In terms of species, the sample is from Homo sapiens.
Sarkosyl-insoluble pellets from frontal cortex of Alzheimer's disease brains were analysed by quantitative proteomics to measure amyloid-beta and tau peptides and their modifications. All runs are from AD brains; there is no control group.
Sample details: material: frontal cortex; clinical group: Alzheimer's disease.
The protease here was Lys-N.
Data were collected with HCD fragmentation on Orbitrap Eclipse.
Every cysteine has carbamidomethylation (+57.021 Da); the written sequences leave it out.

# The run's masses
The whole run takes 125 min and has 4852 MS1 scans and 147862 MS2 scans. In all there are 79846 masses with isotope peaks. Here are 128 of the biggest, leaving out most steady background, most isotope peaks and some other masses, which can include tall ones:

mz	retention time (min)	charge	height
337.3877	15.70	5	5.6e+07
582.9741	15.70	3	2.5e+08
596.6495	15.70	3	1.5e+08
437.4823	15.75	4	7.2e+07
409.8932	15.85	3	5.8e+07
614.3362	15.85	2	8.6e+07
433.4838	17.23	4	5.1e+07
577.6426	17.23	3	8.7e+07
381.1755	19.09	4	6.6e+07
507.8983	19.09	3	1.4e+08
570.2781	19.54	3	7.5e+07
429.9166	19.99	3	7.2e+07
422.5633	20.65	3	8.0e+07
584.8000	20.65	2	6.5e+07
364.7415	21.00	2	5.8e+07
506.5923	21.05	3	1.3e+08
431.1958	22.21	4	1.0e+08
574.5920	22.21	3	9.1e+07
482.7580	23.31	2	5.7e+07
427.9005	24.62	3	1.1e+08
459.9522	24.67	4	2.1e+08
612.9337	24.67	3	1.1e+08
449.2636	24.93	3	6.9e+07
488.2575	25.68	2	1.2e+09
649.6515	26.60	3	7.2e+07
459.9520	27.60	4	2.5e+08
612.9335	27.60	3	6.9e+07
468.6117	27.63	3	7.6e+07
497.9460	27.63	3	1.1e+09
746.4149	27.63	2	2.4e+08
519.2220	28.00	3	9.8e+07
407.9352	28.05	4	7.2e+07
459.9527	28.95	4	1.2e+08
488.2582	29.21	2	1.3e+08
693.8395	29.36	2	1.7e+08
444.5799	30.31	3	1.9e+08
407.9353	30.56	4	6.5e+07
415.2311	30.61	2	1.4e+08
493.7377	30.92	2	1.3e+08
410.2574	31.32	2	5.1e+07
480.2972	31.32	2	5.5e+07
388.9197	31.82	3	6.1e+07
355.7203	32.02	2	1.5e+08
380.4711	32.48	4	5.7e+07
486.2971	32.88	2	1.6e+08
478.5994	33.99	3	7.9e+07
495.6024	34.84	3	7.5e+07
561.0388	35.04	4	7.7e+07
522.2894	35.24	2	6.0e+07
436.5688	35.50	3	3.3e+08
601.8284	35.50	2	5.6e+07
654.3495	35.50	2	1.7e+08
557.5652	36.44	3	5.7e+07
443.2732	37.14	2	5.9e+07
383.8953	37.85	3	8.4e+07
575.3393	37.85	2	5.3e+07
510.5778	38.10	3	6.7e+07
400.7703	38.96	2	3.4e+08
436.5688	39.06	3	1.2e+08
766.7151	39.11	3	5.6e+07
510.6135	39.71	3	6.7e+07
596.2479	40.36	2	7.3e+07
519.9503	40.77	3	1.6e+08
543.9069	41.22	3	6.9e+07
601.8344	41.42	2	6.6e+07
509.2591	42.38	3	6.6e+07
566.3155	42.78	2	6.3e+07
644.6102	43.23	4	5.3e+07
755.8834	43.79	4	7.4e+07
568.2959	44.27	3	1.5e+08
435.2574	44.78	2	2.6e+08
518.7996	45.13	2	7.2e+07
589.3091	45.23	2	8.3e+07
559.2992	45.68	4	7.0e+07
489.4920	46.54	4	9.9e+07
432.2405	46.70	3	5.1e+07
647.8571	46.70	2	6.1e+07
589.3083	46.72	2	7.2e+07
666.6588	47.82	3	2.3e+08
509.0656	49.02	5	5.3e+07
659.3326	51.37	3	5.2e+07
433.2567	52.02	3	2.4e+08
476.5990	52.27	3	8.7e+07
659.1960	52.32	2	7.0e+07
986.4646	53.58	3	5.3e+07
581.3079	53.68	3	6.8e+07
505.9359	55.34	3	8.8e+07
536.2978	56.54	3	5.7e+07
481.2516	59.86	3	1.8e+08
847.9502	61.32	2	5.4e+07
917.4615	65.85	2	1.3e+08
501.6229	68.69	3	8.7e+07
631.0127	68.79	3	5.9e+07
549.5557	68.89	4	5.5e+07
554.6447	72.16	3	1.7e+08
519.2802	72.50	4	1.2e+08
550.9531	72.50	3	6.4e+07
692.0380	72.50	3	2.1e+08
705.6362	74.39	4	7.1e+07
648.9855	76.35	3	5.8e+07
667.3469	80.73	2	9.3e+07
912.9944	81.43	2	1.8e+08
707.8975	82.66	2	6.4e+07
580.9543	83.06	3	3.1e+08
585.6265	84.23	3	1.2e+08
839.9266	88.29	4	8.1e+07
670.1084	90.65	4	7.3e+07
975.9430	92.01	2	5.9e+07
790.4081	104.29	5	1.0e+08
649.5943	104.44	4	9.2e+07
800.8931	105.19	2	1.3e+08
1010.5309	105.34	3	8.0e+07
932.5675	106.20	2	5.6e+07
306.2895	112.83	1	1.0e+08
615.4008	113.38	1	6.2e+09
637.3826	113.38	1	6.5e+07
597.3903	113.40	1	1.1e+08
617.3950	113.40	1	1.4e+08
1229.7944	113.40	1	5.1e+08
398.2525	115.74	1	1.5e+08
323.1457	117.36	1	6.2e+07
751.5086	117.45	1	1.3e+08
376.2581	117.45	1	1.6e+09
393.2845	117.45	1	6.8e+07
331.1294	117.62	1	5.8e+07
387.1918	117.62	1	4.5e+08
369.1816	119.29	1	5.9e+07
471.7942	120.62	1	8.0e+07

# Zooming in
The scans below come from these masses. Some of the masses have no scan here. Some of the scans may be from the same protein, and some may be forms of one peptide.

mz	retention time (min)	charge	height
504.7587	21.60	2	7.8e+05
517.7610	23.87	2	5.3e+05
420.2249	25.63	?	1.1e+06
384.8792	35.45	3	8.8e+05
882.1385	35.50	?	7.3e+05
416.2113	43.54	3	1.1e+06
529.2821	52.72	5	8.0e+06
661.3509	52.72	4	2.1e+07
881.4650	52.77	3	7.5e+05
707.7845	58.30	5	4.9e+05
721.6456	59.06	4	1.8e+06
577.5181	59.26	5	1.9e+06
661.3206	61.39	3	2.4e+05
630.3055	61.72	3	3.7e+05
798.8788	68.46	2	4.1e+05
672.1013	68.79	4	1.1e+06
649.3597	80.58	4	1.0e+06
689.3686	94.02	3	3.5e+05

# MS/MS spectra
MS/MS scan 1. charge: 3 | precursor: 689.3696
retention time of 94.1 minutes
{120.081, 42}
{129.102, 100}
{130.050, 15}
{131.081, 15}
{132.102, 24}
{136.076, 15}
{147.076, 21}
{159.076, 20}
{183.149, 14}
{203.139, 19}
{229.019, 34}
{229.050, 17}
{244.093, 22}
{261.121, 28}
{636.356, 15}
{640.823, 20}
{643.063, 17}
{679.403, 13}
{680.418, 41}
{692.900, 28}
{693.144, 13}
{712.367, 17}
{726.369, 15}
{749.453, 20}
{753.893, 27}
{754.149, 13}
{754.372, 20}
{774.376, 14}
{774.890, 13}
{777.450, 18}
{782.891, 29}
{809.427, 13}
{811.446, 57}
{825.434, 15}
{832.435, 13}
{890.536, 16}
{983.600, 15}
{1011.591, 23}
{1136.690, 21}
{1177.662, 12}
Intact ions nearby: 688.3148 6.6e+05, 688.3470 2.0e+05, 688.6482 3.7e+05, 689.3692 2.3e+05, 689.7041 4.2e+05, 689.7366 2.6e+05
Best match: KFDHALVPEENINGVISAL
ID confidence: 90%
Marked peaks:
120.08	imm F
132.10	y1
203.14	y2
640.82	b11++
712.37	b6
754.37	b13++
774.38	b14-NH3++
782.89	b14++
811.45	b7
832.44	b15++

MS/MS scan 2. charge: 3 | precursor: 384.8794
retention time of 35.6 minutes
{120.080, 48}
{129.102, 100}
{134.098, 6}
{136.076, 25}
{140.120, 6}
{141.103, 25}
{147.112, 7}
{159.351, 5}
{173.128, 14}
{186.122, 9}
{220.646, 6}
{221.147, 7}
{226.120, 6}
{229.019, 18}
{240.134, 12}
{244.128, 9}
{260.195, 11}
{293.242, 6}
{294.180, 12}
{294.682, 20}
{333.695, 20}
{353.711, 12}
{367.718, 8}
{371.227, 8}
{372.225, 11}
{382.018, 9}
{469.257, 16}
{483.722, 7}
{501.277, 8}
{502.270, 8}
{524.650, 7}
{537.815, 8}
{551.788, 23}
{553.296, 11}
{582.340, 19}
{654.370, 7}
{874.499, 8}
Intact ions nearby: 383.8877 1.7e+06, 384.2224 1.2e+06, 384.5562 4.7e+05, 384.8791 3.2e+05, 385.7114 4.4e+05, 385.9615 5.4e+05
Best match: KDKDEYVKK
ID confidence: 60%
Other contenders: KKDDAITAYK (prob. 10%)
Marked peaks, taking the likeliest candidate:
129.10	y1-H2O
136.08	imm Y
147.11	y1
226.12	b2-H2O
244.13	b2
333.70	y5++
372.23	b3

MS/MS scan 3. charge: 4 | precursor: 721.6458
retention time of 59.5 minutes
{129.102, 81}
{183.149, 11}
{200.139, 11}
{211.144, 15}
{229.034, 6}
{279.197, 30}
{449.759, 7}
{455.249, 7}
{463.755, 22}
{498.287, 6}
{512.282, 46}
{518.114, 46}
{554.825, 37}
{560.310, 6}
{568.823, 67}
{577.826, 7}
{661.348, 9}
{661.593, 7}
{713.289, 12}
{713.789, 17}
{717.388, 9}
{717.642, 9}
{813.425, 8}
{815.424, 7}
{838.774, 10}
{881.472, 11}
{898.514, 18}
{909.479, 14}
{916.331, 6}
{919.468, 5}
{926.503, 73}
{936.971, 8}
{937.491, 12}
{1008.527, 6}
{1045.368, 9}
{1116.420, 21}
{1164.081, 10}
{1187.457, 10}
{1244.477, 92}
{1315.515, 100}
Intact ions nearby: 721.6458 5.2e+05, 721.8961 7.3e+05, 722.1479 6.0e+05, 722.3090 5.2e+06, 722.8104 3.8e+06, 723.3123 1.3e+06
Best match: KLKAIEQSIEQEEGLNRSSADLRIR
ID confidence: 60%
Other contenders: KVEKKRETSMDSRLQRIHAEIKNS (prob. 5%)
Marked peaks, taking the likeliest candidate:
279.20	y4++
661.35	y23++++
661.59	y23++++ iso1
717.39	prec-NH3++++
717.64	prec-NH3++++ iso1
838.77	y22+++
881.47	y23+++
936.97	y16++
1164.08	b21++

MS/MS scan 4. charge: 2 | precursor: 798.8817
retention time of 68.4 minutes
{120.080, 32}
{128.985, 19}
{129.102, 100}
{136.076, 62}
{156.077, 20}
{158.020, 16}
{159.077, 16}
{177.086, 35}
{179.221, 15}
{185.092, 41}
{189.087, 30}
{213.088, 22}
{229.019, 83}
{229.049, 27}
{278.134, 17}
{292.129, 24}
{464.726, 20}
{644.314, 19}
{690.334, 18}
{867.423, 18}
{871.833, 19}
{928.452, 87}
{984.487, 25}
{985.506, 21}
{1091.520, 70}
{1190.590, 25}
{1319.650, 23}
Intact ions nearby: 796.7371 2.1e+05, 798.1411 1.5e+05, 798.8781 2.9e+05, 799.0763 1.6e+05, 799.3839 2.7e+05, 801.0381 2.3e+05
Best match: KAEEWGVQYVETSA
ID confidence: 90%
Marked peaks:
136.08	imm Y
159.08	y2-H2O
177.09	y2
189.09	internal-TS
278.13	y3
292.13	internal-QY
464.73	b8++
644.31	b5
928.45	b8
1091.52	b9
1190.59	b10
1319.65	b11

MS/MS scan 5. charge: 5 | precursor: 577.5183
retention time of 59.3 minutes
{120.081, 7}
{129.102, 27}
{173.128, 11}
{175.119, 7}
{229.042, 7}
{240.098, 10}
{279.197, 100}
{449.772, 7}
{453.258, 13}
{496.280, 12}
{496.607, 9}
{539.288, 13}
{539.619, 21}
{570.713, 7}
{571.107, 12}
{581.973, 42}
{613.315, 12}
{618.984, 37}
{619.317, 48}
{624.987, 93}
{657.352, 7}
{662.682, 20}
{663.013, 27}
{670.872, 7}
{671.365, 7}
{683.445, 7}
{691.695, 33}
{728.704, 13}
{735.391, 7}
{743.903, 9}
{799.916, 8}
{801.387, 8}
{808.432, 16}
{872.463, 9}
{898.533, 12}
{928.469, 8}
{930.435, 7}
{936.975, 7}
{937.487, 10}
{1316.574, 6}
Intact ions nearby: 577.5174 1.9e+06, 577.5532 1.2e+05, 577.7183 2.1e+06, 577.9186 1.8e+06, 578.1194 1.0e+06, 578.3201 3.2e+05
Best match: KLKAIEQSIEQEEGLNRSSADLRIR
ID confidence: 90%
Marked peaks:
175.12	y1
279.20	y4++
449.77	b8++
453.26	y12+++
496.28	y13+++
539.29	y14+++
539.62	y14+++ iso1
581.97	y15+++
624.99	y16+++
662.68	y17+++
663.01	y17+++ iso1
670.87	y12-NH3++
683.45	b6
691.70	y18+++
735.39	y13-NH3++
743.90	y13++
799.92	y14-NH3++
808.43	y14++
872.46	y15++
898.53	b8
928.47	y16-NH3++
936.98	y16++

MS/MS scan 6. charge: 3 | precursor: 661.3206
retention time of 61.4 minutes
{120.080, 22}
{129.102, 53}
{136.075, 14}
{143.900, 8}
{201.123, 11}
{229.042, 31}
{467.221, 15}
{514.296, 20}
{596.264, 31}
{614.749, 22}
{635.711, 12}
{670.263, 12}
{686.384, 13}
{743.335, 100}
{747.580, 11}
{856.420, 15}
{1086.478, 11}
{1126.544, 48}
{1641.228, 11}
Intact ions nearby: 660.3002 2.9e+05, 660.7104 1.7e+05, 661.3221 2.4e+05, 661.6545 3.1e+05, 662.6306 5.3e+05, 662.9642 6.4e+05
Best match: KTVQGPPTSDDIFEREY
ID confidence: 90%
Marked peaks:
120.08	imm F
136.08	imm Y
201.12	internal-TV
467.22	y3
514.30	b5
596.26	y4
743.34	y5
856.42	y6
1086.48	y8
1126.54	b11

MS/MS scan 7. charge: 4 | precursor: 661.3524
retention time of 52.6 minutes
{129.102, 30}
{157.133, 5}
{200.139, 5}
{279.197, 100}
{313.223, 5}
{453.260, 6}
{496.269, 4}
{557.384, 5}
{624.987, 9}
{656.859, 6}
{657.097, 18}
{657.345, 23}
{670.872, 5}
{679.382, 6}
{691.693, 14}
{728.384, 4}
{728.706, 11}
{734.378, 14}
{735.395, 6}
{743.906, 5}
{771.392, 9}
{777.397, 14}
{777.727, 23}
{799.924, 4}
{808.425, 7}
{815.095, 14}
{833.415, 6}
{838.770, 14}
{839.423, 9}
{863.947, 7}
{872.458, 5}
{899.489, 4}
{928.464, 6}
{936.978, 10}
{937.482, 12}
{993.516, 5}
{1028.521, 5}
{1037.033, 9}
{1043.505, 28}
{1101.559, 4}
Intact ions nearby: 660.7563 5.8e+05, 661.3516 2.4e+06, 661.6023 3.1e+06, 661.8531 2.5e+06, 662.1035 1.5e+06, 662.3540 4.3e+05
Compared with scan 5, the neutral mass is about 241.17 Da lighter. Recurring here: that scan's y12+++, y13++, y13+++, y14++, y15++, y16++, y16+++ and y18+++. Shifted by that mass: scan 5's b8 to 657.35 (b6 here).
Best match: KAIEQSIEQEEGLNRSSADLRIR
ID confidence: 99%
Marked peaks:
200.14	b2
279.20	y4++
313.22	b3
453.26	y12+++
496.27	y13+++
557.38	y4
624.99	y16+++
657.10	prec-NH3++++
657.35	b6
670.87	y12-NH3++
679.38	y12++
691.69	y18+++
734.38	y19+++
735.40	y13-NH3++
743.91	y13++
777.40	y20+++
777.73	y20+++ iso1
799.92	y14-NH3++
808.43	y14++
815.10	y21+++
838.77	y22+++
863.95	y15-NH3++
872.46	y15++
899.49	b8
928.46	y16-NH3++
936.98	y16++
937.48	y16++ iso1
993.52	y17++
1028.52	y18-NH3++
1037.03	y18++
1043.51	b19++

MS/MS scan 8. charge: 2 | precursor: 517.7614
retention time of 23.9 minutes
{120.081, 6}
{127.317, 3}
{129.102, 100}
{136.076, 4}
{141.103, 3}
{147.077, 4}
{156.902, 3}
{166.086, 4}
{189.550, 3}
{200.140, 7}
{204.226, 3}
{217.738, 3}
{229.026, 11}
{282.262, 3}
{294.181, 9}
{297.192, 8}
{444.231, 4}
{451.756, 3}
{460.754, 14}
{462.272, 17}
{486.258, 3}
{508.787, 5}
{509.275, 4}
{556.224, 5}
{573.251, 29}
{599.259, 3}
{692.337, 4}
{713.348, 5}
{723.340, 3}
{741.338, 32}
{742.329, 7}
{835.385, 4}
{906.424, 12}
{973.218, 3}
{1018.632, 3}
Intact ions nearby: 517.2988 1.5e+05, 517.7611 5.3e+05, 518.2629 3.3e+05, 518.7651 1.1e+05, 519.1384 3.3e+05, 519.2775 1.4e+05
Best match: KAEEDPAKF
ID confidence: 99%
Marked peaks:
120.08	imm F
166.09	y1
200.14	b2
294.18	y2
297.19	internal-PAK
462.27	y4
556.22	b5-NH3
573.25	b5
713.35	a7
723.34	b7-H2O
741.34	b7
835.39	y7
906.42	y8

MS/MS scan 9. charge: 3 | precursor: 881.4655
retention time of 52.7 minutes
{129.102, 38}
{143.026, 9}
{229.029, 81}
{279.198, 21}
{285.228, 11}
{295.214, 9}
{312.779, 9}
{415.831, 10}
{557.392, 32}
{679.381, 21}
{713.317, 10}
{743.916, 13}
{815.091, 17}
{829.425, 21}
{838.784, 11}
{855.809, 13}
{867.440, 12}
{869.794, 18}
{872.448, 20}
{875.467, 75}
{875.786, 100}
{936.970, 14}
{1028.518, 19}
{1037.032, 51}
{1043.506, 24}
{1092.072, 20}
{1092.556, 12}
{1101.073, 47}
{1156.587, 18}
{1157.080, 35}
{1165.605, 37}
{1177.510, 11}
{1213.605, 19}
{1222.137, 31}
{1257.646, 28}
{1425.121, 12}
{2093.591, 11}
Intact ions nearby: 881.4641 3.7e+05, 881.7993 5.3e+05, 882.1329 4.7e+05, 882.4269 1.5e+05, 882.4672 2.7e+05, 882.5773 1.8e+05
Same neutral mass as scan 7, in a different charge state and at about the same time. Shared peaks include that scan's y4, y4++, y12++, y13++, y15++, y16++, y18++ and y21+++.
Best match: KAIEQSIEQEEGLNRSSADLRIR
ID confidence: 90%
Marked peaks:
279.20	y4++
285.23	a3
295.21	b3-H2O
557.39	y4
679.38	y12++
743.92	y13++
815.09	y21+++
872.45	y15++
875.47	prec-H2O+++
875.79	prec-NH3+++
936.97	y16++
1028.52	y18-NH3++
1037.03	y18++
1043.51	b19++
1092.07	y19-H2O++
1092.56	y19-NH3++
1101.07	y19++
1156.59	b10
1157.08	y20-NH3++
1165.61	y20++
1213.61	y21-NH3++
1222.14	y21++
1257.65	y22++

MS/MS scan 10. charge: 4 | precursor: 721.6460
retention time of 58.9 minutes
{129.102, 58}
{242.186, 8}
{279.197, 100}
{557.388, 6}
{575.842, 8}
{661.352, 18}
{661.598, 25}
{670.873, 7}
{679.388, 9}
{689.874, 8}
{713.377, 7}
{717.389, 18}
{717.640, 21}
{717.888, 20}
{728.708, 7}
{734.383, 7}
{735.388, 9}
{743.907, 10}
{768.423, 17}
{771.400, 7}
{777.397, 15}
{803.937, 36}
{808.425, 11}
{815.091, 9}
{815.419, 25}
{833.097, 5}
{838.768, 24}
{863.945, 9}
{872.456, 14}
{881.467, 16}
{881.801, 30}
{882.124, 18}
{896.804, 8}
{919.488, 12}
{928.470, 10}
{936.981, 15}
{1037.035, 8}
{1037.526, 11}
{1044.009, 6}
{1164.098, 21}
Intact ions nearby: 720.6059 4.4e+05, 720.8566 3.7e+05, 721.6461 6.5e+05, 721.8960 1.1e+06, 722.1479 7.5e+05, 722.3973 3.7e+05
The same neutral mass as scan 5, in a different charge state and at about the same time. Recurring here: scan 5's y4++, y13++, y14++, y15++ and y16++.
Best match: KLKAIEQSIEQEEGLNRSSADLRIR
ID confidence: 99%
Marked peaks:
242.19	b2
279.20	y4++
557.39	y4
661.35	y23++++
661.60	y23++++ iso1
670.87	y12-NH3++
679.39	y12++
717.39	prec-NH3++++
717.64	prec-NH3++++ iso1
717.89	prec-NH3++++ iso2
734.38	y19+++
735.39	y13-NH3++
743.91	y13++
777.40	y20+++
808.43	y14++
815.09	y21+++
838.77	y22+++
863.95	y15-NH3++
872.46	y15++
881.47	y23+++
881.80	y23+++ iso1
928.47	y16-NH3++
936.98	y16++
1037.04	y18++
1164.10	b21++

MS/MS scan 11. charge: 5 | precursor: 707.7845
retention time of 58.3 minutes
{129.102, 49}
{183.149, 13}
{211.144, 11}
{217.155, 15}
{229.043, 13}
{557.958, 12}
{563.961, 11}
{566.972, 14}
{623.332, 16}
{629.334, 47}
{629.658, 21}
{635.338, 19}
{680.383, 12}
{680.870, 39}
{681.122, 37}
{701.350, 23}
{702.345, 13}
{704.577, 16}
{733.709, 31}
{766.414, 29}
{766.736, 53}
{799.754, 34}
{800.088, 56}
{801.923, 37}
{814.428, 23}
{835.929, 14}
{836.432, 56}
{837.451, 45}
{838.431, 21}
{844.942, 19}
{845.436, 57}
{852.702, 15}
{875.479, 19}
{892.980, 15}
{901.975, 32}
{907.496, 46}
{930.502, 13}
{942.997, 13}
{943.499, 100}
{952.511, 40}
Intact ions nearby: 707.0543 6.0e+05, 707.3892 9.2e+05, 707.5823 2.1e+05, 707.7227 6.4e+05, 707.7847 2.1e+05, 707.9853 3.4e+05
Best match: KAEEDKIPLLVVGNKSDLEERRQVPVEEARS picked at isotope +1
ID confidence: 60%
Marked peaks:
701.35	b6
733.71	y19+++
766.74	y20+++
799.75	y21+++
800.09	y21+++ iso1
814.43	b7
837.45	y22+++
907.50	y24+++

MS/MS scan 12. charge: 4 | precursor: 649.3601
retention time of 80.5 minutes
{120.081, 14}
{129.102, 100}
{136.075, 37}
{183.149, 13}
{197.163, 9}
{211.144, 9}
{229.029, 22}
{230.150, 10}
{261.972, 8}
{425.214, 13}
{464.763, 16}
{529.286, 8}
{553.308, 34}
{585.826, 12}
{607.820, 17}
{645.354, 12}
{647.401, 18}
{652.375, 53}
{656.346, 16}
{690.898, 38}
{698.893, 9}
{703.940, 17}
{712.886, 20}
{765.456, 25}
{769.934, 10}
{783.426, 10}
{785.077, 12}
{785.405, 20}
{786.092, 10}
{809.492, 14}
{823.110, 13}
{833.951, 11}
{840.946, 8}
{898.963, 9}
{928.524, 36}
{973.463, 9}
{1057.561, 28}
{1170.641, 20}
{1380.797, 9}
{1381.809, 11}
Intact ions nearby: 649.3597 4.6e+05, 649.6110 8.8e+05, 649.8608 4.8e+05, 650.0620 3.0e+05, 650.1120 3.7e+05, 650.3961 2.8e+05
Best match: KLSITKQDDGGAPILEYIVKYRS
ID confidence: 99%
Marked peaks:
136.08	imm Y
183.15	internal-PI-CO
211.14	internal-PI
230.15	internal-TK
425.21	y3
464.76	y7++
529.29	y8++
553.31	y4
585.83	y9++
607.82	b12++
652.38	y5
656.35	b13++
690.90	y11++
712.89	b14++
765.46	y6
783.43	y14++
785.08	y21+++
785.41	y21+++ iso1
833.95	b16++
840.95	y15++
928.52	y7
1057.56	y8
1170.64	y9
1380.80	y11
1381.81	y11 iso1

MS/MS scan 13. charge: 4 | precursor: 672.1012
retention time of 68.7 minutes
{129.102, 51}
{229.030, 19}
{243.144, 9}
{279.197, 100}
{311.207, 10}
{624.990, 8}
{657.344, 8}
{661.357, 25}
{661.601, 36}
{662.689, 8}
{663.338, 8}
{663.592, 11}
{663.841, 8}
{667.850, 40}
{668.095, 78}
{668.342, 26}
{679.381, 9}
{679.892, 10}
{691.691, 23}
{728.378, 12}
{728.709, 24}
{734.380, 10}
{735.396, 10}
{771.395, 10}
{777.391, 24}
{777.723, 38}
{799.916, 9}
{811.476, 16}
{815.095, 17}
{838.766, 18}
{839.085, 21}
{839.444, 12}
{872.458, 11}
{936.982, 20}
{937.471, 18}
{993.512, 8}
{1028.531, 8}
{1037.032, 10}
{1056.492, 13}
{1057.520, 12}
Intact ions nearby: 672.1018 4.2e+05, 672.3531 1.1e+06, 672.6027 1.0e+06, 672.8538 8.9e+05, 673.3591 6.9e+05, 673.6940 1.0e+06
Best match: not identified

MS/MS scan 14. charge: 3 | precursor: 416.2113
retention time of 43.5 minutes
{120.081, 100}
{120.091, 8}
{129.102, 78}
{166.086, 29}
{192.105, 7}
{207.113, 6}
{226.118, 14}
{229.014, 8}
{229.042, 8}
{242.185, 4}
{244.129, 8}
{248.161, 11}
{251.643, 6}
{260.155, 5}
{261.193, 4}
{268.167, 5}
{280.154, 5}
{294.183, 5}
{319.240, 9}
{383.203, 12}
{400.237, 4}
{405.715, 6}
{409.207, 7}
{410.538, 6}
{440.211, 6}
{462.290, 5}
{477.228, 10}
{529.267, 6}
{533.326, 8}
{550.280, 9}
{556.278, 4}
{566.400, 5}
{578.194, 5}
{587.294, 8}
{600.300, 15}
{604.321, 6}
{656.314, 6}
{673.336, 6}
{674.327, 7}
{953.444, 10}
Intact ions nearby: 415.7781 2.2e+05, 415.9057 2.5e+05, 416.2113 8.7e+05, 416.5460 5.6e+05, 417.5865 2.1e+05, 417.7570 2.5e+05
Best match: KRDFGSFDKF
ID confidence: 99%
Marked peaks:
120.08	imm F
166.09	y1
192.11	b3-NH3++
244.13	internal-DK
294.18	y2
383.20	b3-NH3
400.24	b3
409.21	y3
410.54	prec-NH3+++
477.23	b8++
556.28	y4
587.29	b5-NH3
604.32	b5
673.34	b6-H2O
674.33	b6-NH3
953.44	b8

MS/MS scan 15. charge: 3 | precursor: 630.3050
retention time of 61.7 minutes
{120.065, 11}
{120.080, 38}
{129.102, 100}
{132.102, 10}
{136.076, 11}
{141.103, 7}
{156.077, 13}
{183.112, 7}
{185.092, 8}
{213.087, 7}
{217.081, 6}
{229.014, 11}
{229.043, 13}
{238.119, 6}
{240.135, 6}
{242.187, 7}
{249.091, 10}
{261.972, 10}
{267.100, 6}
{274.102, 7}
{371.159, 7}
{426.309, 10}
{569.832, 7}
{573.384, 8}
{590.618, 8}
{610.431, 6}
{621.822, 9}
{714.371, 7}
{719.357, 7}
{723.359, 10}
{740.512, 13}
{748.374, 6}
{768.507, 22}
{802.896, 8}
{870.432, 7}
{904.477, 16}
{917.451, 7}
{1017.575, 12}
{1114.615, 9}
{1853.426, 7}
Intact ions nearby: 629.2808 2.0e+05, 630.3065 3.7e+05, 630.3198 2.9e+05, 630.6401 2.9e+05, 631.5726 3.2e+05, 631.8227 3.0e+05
Best match: KLAIFTDDIKM[Oxidation]DSQM[Oxidation]T
ID confidence: 90%
Marked peaks:
120.07	y1
120.08	imm F
242.19	b2
249.09	y2-H2O
267.10	y2
426.31	b4
573.38	b5
802.90	b14-H2O++
904.48	b8
1017.58	b9

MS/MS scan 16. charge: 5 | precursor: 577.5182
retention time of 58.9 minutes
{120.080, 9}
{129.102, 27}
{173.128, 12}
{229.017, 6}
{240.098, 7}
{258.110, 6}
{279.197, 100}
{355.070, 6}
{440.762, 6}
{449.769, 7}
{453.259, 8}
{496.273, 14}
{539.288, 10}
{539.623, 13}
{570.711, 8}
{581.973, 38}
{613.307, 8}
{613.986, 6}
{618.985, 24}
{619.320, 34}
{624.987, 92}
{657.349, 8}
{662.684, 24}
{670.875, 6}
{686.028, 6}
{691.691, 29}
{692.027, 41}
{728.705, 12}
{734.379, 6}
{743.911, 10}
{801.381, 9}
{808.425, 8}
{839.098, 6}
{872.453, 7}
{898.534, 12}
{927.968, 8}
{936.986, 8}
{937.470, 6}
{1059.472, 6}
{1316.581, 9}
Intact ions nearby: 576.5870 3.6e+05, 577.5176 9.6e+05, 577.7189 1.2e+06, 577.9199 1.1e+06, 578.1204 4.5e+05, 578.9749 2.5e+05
Same neutral mass as scan 10, in a different charge state and at about the same time. The peaks in common include that scan's y4++, y13++, y14++, y15++, y16++ and y19+++.
Best match: KLKAIEQSIEQEEGLNRSSADLRIR
ID confidence: 90%
Marked peaks:
240.10	internal-EQ-H2O
258.11	internal-EQ
279.20	y4++
440.76	b8-H2O++
449.77	b8++
453.26	y12+++
496.27	y13+++
539.29	y14+++
539.62	y14+++ iso1
581.97	y15+++
624.99	y16+++
662.68	y17+++
670.88	y12-NH3++
691.69	y18+++
692.03	y18+++ iso1
734.38	y19+++
743.91	y13++
808.43	y14++
872.45	y15++
898.53	b8
927.97	y16-H2O++
936.99	y16++

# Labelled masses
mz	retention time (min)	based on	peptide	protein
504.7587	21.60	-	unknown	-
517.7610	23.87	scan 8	KAEEDPAKF	PITPNA
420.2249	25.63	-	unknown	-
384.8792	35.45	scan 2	KDKDEYVKK (uncertain)	-
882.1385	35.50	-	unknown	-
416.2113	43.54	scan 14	KRDFGSFDKF	SOD2
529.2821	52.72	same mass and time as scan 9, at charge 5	KAIEQSIEQEEGLNRSSADLRIR	STX1B
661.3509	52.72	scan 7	KAIEQSIEQEEGLNRSSADLRIR	STX1B
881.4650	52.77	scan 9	KAIEQSIEQEEGLNRSSADLRIR	STX1B
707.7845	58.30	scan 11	KAEEDKIPLLVVGNKSDLEERRQVPVEEARS picked at isotope +1 (uncertain)	RALB, if the peptide is right
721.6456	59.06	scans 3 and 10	KLKAIEQSIEQEEGLNRSSADLRIR	STX1B
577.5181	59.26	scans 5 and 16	KLKAIEQSIEQEEGLNRSSADLRIR	STX1B
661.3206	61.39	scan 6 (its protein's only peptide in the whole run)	KTVQGPPTSDDIFEREY	OAT (rests on one peptide)
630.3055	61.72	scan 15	KLAIFTDDIKM[Oxidation]DSQM[Oxidation]T	STX1B
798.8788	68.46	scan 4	KAEEWGVQYVETSA	RALB
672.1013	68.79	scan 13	unknown	-
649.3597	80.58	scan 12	KLSITKQDDGGAPILEYIVKYRS	NCAM2
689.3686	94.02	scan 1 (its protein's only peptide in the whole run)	KFDHALVPEENINGVISAL	CASTOR2 (rests on one peptide)

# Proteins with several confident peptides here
- Scans 5, 7, 9, 10, 15 and 16: 3 peptides of Syntaxin-1B (STX1B, P61266). These scans cover residues 91-115 and 172-187 of its 288 residues. Scan 3 may belong here too.